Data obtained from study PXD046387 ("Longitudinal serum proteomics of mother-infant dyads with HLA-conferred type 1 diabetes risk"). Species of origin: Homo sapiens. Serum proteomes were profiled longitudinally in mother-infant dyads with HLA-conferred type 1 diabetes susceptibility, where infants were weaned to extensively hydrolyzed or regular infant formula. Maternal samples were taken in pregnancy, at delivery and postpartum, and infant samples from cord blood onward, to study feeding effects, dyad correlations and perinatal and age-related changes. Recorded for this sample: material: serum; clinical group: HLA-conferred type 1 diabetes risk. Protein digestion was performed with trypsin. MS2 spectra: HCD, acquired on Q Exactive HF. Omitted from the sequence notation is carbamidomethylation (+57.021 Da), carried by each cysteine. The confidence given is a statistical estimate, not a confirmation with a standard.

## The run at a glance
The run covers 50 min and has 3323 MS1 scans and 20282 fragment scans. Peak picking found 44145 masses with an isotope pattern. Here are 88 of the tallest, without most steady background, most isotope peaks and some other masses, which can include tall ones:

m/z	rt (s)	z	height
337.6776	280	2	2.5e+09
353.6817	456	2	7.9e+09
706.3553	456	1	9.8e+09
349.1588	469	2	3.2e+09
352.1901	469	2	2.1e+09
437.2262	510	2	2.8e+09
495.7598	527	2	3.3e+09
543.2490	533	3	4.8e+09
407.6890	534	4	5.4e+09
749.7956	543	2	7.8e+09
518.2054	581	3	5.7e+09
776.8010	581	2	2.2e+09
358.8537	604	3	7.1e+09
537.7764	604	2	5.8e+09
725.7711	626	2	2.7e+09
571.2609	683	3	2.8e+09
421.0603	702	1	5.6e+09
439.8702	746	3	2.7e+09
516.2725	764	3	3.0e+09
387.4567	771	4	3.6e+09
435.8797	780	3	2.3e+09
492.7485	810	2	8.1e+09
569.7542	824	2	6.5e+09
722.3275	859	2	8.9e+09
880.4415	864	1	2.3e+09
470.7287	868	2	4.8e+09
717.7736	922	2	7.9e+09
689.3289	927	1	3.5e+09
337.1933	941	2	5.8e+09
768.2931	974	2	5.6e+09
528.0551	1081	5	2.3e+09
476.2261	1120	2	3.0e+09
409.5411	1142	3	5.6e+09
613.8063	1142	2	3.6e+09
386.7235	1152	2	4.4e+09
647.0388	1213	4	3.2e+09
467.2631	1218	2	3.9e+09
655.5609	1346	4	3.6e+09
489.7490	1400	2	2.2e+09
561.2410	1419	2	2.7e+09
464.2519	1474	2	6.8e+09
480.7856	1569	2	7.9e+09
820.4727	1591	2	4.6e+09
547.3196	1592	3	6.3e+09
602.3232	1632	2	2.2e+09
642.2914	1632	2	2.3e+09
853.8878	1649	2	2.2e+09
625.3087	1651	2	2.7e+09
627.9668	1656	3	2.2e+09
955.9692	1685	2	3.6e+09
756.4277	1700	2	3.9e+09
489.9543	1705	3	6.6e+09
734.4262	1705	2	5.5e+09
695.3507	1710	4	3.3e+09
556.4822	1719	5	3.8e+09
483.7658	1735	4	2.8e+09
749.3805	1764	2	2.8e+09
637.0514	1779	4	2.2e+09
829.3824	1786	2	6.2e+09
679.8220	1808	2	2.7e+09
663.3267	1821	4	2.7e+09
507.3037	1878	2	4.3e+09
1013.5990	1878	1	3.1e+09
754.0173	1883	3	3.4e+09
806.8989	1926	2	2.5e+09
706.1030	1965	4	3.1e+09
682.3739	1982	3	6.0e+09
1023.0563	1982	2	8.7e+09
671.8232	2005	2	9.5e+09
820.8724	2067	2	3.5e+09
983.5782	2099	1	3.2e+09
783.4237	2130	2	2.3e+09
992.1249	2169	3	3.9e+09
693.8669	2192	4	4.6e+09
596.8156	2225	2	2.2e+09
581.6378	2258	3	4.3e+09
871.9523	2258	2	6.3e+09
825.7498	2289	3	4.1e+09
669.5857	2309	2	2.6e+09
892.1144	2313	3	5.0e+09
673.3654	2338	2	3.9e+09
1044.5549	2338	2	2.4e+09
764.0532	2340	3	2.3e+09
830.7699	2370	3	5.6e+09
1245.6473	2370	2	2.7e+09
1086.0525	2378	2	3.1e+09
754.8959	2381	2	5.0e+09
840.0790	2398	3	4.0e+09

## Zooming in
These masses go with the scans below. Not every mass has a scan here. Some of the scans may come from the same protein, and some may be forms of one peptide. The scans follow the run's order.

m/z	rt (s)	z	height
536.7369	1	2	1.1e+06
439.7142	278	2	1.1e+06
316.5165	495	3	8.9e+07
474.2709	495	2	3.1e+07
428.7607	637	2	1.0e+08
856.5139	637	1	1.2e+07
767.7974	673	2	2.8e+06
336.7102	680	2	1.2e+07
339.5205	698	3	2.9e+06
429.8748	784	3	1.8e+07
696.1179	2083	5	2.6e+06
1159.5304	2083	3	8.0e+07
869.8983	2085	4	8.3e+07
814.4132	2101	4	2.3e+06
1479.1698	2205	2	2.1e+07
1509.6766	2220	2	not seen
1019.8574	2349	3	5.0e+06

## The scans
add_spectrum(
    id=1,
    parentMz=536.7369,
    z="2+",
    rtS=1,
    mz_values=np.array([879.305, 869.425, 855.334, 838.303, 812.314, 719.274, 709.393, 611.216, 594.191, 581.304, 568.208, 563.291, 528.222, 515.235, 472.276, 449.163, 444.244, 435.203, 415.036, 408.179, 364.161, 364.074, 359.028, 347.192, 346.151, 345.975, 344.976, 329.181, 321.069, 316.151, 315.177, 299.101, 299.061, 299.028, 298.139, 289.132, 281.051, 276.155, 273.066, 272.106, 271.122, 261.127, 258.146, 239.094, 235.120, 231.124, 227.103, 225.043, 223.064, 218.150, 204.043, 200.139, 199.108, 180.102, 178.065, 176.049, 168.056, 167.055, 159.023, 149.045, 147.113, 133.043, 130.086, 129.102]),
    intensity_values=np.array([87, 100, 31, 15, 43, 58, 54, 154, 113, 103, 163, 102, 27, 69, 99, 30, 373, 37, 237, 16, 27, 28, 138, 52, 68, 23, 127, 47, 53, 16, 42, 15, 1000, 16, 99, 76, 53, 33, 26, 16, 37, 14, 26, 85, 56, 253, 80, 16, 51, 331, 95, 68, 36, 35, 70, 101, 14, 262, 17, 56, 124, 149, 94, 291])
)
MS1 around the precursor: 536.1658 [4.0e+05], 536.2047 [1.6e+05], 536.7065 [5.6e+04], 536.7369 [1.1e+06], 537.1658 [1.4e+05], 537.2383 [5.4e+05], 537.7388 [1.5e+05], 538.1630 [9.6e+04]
Rank 1: [Carbamyl]-CCKHPEAK (prob. 0.90)
From: Albumin (ALB, P02768)
Assigned peaks: y1-H2O = 129.10 | y1-NH3 = 130.09 | imm C(cam) = 133.04 | y1 = 147.11 | a1 = 176.05 | y2-H2O = 200.14 | b1 = 204.04 | y2 = 218.15 | int PEA = 298.14 | y3-H2O = 329.18 | int HPE-H2O = 346.15 | y3 = 347.19 | b2 = 364.07 | int HPE = 364.16 | y4 = 444.24 | precursor-NH3++ = 528.22 | y5-H2O = 563.29 | y5 = 581.30 | b4-H2O = 611.22 | y6 = 709.39 | b6-NH3 = 838.30 | y7 = 869.43

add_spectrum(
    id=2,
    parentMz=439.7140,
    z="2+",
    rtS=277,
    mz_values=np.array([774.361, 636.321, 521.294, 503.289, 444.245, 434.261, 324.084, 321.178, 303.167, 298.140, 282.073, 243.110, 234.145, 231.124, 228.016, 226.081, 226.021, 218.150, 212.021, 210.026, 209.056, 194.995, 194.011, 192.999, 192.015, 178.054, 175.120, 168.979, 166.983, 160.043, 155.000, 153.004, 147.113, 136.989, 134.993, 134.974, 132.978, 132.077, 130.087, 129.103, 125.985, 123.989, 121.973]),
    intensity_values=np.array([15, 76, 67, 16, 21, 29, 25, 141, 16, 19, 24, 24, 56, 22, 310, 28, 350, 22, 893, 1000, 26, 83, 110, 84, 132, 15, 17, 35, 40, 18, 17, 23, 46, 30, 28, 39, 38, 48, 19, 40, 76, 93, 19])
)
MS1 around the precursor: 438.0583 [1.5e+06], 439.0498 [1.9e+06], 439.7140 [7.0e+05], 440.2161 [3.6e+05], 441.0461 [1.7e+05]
Rank 1: NQDSISSK (prob. 0.90)
From: Albumin (ALB, P02768)
Assigned peaks: y1-H2O = 129.10 | y1-NH3 = 130.09 | y1 = 147.11 | b2-NH3 = 226.08 | y2 = 234.15 | b2 = 243.11 | y3-H2O = 303.17 | y3 = 321.18 | y4 = 434.26 | y5-H2O = 503.29 | y5 = 521.29 | y6 = 636.32

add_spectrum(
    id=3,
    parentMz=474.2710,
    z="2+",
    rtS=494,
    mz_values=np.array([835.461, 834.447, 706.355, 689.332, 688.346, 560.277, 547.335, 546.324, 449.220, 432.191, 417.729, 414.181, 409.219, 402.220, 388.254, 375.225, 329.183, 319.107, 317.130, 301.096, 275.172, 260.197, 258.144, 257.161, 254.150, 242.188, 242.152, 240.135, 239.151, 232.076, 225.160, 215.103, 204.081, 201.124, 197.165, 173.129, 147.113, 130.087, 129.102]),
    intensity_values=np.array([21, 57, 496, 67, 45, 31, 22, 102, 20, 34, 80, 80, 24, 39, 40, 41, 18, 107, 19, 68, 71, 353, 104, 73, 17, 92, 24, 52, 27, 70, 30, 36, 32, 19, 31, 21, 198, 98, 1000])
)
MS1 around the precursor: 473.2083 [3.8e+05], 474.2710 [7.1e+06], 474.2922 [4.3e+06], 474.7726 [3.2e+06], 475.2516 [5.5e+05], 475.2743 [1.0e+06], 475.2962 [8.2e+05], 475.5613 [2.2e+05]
Rank 1: LKCASLQK (prob. 0.99)
From: Albumin (ALB, P02768)
Assigned peaks: y1-H2O = 129.10 | y1-NH3 = 130.09 | y1 = 147.11 | int SL-CO = 173.13 | int SL = 201.12 | int CA-CO = 204.08 | b2-NH3 = 225.16 | int CA = 232.08 | int LQ = 242.15 | b2 = 242.19 | y2-H2O = 257.16 | y2-NH3 = 258.14 | y2 = 275.17 | int CAS-H2O = 301.10 | int CAS = 319.11 | int SLQ = 329.18 | y3 = 388.25 | b3 = 402.22 | y7-NH3++ = 409.22 | y7++ = 417.73 | int CASL = 432.19 | y5 = 546.32 | y6-H2O = 688.35 | y6-NH3 = 689.33 | y6 = 706.36 | y7 = 834.45

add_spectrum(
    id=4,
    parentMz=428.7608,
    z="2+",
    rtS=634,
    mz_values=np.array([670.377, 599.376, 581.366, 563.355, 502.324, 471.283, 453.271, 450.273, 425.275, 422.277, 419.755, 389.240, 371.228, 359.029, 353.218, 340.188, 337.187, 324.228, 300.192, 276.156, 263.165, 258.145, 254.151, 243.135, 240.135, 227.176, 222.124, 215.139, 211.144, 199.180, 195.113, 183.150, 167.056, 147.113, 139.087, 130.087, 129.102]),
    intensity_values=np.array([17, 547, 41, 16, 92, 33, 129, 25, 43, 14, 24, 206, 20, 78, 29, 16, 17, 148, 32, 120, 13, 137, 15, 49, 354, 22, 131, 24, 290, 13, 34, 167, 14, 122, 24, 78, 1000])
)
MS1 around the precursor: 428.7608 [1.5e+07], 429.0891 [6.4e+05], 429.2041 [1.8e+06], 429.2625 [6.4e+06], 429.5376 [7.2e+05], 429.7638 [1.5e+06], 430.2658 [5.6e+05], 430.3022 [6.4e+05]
Rank 1: EKPLLEK (prob. 0.99)
From: Albumin (ALB, P02768)
Assigned peaks: y1-H2O = 129.10 | y1-NH3 = 130.09 | y1 = 147.11 | int PL-CO = 183.15 | int LL-CO = 199.18 | int PL = 211.14 | int LE-CO = 215.14 | int LL = 227.18 | b2-H2O = 240.14 | int LE = 243.14 | b2 = 258.15 | y2 = 276.16 | y5++ = 300.19 | int PLL = 324.23 | b3-H2O = 337.19 | y3-H2O = 371.23 | y3 = 389.24 | precursor-H2O++ = 419.76 | b4-H2O = 450.27 | int PLLE = 453.27 | y4 = 502.32 | b5-H2O = 563.36 | b5 = 581.37 | y5 = 599.38

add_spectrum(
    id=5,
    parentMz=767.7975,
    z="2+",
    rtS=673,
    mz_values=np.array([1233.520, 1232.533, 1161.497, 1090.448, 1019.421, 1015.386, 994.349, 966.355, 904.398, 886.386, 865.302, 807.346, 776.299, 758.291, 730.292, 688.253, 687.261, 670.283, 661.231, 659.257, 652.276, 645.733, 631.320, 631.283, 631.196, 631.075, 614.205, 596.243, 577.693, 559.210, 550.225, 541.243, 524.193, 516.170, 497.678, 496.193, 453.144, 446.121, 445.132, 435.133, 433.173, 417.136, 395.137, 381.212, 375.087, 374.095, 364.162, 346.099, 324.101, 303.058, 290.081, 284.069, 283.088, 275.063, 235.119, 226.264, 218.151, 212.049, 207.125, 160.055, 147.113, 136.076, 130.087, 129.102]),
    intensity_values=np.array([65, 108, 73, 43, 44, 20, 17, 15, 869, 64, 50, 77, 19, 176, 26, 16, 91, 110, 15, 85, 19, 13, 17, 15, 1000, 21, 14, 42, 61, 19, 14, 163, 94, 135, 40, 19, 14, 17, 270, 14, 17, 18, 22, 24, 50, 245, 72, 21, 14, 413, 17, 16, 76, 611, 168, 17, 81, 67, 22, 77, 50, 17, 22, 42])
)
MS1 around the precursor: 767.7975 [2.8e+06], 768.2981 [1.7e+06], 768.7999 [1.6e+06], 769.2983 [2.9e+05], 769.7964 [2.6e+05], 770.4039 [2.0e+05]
Rank 1: none found

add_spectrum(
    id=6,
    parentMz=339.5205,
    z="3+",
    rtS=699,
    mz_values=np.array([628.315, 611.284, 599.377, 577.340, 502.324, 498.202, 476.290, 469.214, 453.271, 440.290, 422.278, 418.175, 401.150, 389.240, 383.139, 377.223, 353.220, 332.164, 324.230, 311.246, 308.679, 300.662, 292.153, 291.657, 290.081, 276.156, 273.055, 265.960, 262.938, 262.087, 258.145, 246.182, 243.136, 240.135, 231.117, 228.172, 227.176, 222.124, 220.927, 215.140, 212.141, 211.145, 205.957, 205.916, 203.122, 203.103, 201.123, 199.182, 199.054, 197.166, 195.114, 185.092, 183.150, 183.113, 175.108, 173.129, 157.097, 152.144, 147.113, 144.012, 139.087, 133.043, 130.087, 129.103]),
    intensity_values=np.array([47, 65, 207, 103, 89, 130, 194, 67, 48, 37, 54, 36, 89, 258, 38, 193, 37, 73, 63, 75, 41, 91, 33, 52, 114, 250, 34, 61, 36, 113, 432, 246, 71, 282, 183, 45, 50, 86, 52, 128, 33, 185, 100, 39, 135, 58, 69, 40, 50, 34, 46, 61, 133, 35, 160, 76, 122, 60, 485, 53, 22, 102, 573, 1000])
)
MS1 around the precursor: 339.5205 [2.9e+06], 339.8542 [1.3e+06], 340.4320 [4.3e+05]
Relative to scan 4, the neutral mass is about 160.03 Da heavier. Shared peaks include scan 4's y1, y2, y3, y4 and y5. Moved by the same mass: that scan's b2 to 418.18 (b3 here).
Rank 1: CEKPLLEK (prob. 0.99)
From: Albumin (ALB, P02768)
Assigned peaks: y1-H2O = 129.10 | y1-NH3 = 130.09 | a1 = 133.04 | y1 = 147.11 | y2-H2O = 258.15 | a2 = 262.09 | y2 = 276.16 | b2 = 290.08 | int PLL = 324.23 | y3 = 389.24 | b3-NH3 = 401.15 | b3 = 418.18 | int PLLE = 453.27 | b4-NH3 = 498.20 | y4 = 502.32 | y5 = 599.38 | b5-NH3 = 611.28 | b5 = 628.32

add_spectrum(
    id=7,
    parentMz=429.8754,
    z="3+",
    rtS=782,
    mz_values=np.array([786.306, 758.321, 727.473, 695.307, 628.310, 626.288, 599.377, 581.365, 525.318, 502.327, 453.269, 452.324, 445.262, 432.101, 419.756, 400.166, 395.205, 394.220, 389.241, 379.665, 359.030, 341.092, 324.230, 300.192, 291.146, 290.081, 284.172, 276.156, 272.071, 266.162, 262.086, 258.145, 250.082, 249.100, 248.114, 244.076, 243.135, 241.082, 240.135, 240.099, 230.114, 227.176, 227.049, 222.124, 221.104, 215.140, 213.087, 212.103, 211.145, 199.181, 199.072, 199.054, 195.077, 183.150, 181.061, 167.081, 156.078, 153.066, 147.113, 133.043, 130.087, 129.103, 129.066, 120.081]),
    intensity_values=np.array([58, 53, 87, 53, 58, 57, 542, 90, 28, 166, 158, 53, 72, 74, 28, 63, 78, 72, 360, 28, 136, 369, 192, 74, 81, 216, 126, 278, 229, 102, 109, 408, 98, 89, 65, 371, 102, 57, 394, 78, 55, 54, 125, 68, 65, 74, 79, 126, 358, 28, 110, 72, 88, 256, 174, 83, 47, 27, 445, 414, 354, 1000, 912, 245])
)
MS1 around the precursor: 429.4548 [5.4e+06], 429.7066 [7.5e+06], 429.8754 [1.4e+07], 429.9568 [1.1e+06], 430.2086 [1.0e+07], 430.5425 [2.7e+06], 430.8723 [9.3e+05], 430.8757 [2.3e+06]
Rank 1: [Glu->pyro-Glu]-ECCEKPLLEK (prob. 0.30)
From: Albumin (ALB, P02768), if the peptide is right
Assigned peaks: y1-H2O = 129.10 | y1-NH3 = 130.09 | imm C(cam) = 133.04 | y1 = 147.11 | a2 = 244.08 | y2-H2O = 258.15 | b2 = 272.07 | y2 = 276.16 | y5++ = 300.19 | int PLL = 324.23 | y3 = 389.24 | y7-H2O++ = 419.76 | b3 = 432.10 | int KPLL = 452.32 | int PLLE = 453.27 | y4 = 502.33 | y5-H2O = 581.37 | y5 = 599.38 | y6 = 727.47

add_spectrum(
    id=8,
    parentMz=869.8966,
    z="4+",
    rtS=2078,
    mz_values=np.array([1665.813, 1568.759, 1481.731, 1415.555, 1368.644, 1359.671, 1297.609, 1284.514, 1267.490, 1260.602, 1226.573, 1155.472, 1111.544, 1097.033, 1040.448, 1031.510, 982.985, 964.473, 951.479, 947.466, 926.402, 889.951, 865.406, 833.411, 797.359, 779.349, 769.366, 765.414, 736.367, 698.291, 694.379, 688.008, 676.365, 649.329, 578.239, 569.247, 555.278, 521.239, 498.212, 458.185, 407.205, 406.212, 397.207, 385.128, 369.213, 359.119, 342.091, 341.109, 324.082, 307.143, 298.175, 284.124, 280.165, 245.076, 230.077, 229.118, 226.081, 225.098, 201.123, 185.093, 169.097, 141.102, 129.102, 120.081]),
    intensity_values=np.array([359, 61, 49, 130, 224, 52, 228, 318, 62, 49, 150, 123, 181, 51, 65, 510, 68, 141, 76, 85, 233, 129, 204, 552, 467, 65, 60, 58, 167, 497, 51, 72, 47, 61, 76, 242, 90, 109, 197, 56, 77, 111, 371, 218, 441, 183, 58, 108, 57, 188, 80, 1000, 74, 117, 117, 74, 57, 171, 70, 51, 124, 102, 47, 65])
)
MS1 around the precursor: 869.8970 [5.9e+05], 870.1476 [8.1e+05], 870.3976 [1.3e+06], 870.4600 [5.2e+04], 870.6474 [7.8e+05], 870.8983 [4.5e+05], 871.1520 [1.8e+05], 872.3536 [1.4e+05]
Rank 1: SHCIAEVENDEMPADLPSLAADFVESKDVCK (prob. 0.99)
From: Albumin (ALB, P02768)
Assigned peaks: imm F = 120.08 | y1-H2O = 129.10 | int PA-CO = 141.10 | int PA = 169.10 | int PS = 185.09 | int SL = 201.12 | b2 = 225.10 | int EV = 229.12 | int ND = 230.08 | int DE = 245.08 | int LPS-H2O = 280.17 | int PAD = 284.12 | int LPS = 298.18 | y2 = 307.14 | int END-H2O = 341.11 | int END = 359.12 | int PSLA = 369.21 | b3 = 385.13 | int PADL = 397.21 | y3 = 406.21 | int VEND = 458.19 | b4 = 498.21 | y4 = 521.24 | int PSLAAD = 555.28 | b5 = 569.25 | b10++ = 578.24 | y5 = 649.33 | y19+++ = 688.01 | b6 = 698.29 | y6 = 736.37 | a7 = 769.37 | b7-H2O = 779.35 | b7 = 797.36 | y15++ = 833.41 | y7 = 865.41 | y16++ = 889.95 | b8 = 926.40 | y17++ = 947.47 | y8 = 964.47 | y18++ = 982.99 | y19++ = 1031.51 | b9 = 1040.45 | y20++ = 1097.03 | y9 = 1111.54 | b10 = 1155.47 | y10 = 1226.57 | b11-NH3 = 1267.49 | b11 = 1284.51 | y11 = 1297.61 | y12 = 1368.64 | b12 = 1415.56 | y13 = 1481.73 | y14 = 1568.76 | y15 = 1665.81

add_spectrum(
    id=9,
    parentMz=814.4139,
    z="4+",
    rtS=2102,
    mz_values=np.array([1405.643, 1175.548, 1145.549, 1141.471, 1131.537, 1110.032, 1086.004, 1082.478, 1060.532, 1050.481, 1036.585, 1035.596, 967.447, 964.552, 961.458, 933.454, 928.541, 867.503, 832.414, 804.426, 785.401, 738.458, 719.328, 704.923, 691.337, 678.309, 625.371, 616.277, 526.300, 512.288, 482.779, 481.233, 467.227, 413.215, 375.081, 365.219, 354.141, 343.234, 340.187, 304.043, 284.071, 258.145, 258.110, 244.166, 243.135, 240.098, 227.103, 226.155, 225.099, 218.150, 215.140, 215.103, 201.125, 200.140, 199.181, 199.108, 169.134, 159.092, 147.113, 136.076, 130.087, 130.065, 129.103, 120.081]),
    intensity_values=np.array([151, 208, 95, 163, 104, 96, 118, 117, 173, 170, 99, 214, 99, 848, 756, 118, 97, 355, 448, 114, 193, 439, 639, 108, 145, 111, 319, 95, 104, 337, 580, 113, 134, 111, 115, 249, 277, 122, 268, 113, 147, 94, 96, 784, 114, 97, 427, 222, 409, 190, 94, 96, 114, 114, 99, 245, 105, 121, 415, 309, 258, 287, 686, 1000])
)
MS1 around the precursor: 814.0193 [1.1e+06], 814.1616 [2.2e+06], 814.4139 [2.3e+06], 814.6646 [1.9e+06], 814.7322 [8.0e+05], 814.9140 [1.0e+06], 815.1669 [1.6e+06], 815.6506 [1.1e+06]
Rank 1: HPEAKRM[Oxidation]PCAEDYLSVVLNQLCVLHEK via the M+2 peak (prob. 0.45)
From: Albumin (ALB, P02768), if the peptide is right
Assigned peaks: y1-H2O = 129.10 | y1-NH3 = 130.09 | imm Y = 136.08 | y1 = 147.11 | y2-H2O = 258.15 | y3 = 413.22 | y4 = 526.30 | y5 = 625.37 | y6 = 785.40

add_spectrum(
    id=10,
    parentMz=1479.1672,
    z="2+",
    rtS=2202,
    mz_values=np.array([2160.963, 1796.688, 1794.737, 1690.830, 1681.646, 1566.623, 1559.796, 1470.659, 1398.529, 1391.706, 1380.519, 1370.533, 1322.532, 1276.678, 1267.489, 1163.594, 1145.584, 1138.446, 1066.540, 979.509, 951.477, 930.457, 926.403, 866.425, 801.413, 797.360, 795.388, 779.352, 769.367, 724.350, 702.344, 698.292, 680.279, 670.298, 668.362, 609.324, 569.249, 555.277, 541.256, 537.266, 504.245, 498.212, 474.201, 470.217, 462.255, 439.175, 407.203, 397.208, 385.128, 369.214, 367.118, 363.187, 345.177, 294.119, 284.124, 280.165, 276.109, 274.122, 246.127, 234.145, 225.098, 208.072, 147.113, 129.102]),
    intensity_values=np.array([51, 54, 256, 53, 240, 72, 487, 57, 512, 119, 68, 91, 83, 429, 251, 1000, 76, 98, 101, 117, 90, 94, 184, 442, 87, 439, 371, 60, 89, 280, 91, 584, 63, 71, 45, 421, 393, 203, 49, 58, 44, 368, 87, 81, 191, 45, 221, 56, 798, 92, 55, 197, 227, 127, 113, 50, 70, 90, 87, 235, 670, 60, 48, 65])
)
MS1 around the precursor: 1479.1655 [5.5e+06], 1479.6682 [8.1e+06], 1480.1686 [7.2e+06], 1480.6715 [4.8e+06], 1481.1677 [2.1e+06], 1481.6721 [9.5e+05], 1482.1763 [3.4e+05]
Compared with scan 8, this peptide measures about 519.24 Da lighter. Shared peaks include scan 8's b2, b3, b4, b5, b6, b7 and b8.
Rank 1: SHCIAEVEN[Ammonia-loss]DEMPADLPSLAADFVESK (prob. 0.75)
From: Albumin (ALB, P02768), if the peptide is right
Assigned peaks: y1-H2O = 129.10 | y1 = 147.11 | b2 = 225.10 | y2 = 234.15 | int CI-CO = 246.13 | int CI = 274.12 | int PAD = 284.12 | y3-H2O = 345.18 | y3 = 363.19 | b3-H2O = 367.12 | int PSLA = 369.21 | b3 = 385.13 | int PADL = 397.21 | y4 = 462.26 | a4 = 470.22 | int CIAE = 474.20 | b4 = 498.21 | a5 = 541.26 | int PSLAAD = 555.28 | b5 = 569.25 | y5 = 609.32 | a6 = 670.30 | b6-H2O = 680.28 | b6 = 698.29 | y6 = 724.35 | a7 = 769.37 | b7-H2O = 779.35 | y7 = 795.39 | b7 = 797.36 | y8 = 866.43 | b8 = 926.40 | y9 = 979.51 | y10 = 1066.54 | b10 = 1138.45 | y11-H2O = 1145.58 | y11 = 1163.59 | b11 = 1267.49 | y12 = 1276.68 | a12 = 1370.53 | b12-H2O = 1380.52 | y13 = 1391.71 | b12 = 1398.53 | precursor-NH3++ = 1470.66 | y15 = 1559.80 | b14 = 1566.62 | b15 = 1681.65 | y16 = 1690.83 | b16 = 1794.74 | y20 = 2160.96

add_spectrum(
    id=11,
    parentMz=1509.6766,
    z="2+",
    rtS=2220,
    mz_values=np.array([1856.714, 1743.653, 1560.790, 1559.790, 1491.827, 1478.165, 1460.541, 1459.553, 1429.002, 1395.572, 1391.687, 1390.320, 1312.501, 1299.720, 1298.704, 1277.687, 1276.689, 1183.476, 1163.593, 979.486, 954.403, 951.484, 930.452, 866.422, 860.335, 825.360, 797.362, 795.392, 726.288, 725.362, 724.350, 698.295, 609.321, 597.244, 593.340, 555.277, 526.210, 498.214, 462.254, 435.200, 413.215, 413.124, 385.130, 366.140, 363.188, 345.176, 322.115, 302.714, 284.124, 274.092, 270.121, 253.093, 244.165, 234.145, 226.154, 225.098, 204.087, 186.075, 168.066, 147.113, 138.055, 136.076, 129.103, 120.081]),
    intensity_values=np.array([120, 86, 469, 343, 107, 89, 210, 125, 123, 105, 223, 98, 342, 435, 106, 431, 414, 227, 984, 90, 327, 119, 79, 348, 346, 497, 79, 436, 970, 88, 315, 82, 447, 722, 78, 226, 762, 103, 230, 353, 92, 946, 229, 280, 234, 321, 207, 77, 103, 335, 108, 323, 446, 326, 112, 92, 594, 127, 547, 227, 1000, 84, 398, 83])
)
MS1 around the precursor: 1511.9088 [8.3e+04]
Rank 1: [Formyl]-SHCIAEVENDEM[Oxidation]PADLPSLAADFVESK (prob. 0.70); alternatively S[Formyl]HCIAEVENDEM[Oxidation]PADLPSLAADFVESK (prob. 0.20)
From: Albumin (ALB, P02768)
Assigned peaks (best match): imm F = 120.08 | y1-H2O = 129.10 | y1 = 147.11 | a2 = 225.10 | y2 = 234.15 | b2 = 253.09 | int PAD = 284.12 | y3-H2O = 345.18 | y3 = 363.19 | a3 = 385.13 | b3 = 413.12 | y4 = 462.25 | a4 = 498.21 | b4 = 526.21 | int PSLAAD = 555.28 | b5 = 597.24 | y5 = 609.32 | a6 = 698.30 | y6 = 724.35 | b6 = 726.29 | y7 = 795.39 | a7 = 797.36 | b7 = 825.36 | y8 = 866.42 | b8 = 954.40 | y11 = 1163.59 | b10 = 1183.48 | y12 = 1276.69 | y12 iso1 = 1277.69 | b11 = 1312.50 | y13 = 1391.69 | b12 = 1459.55 | y15 = 1559.79 | y15 iso1 = 1560.79

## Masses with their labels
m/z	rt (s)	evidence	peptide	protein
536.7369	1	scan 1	[Carbamyl]-CCKHPEAK	ALB
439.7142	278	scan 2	NQDSISSK	ALB
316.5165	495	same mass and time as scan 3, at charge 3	LKCASLQK	ALB
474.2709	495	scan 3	LKCASLQK	ALB
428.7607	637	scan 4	EKPLLEK	ALB
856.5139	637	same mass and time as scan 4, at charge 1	EKPLLEK	ALB
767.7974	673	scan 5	unassigned	-
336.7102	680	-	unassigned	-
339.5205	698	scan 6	CEKPLLEK	ALB
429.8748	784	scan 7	[Glu->pyro-Glu]-ECCEKPLLEK (only a guess)	ALB, if the peptide is right
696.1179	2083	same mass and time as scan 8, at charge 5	SHCIAEVENDEMPADLPSLAADFVESKDVCK	ALB
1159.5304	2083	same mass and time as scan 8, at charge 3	SHCIAEVENDEMPADLPSLAADFVESKDVCK	ALB
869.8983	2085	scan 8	SHCIAEVENDEMPADLPSLAADFVESKDVCK	ALB
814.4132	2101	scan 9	HPEAKRM[Oxidation]PCAEDYLSVVLNQLCVLHEK via the M+2 peak (only a guess)	ALB, if the peptide is right
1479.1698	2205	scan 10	SHCIAEVEN[Ammonia-loss]DEMPADLPSLAADFVESK (uncertain)	ALB, if the peptide is right
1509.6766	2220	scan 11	[Formyl]-SHCIAEVENDEM[Oxidation]PADLPSLAADFVESK (site uncertain)	ALB
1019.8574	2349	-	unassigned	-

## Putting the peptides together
- Scans 1, 2, 3, 4, 6, 8 and 11: 7 peptides of Albumin (ALB, P02768). These scans cover residues 222-229, 291-298, 303-341 and 461-468 of its 609 residues. Scans 7, 9 and 10 may belong here too.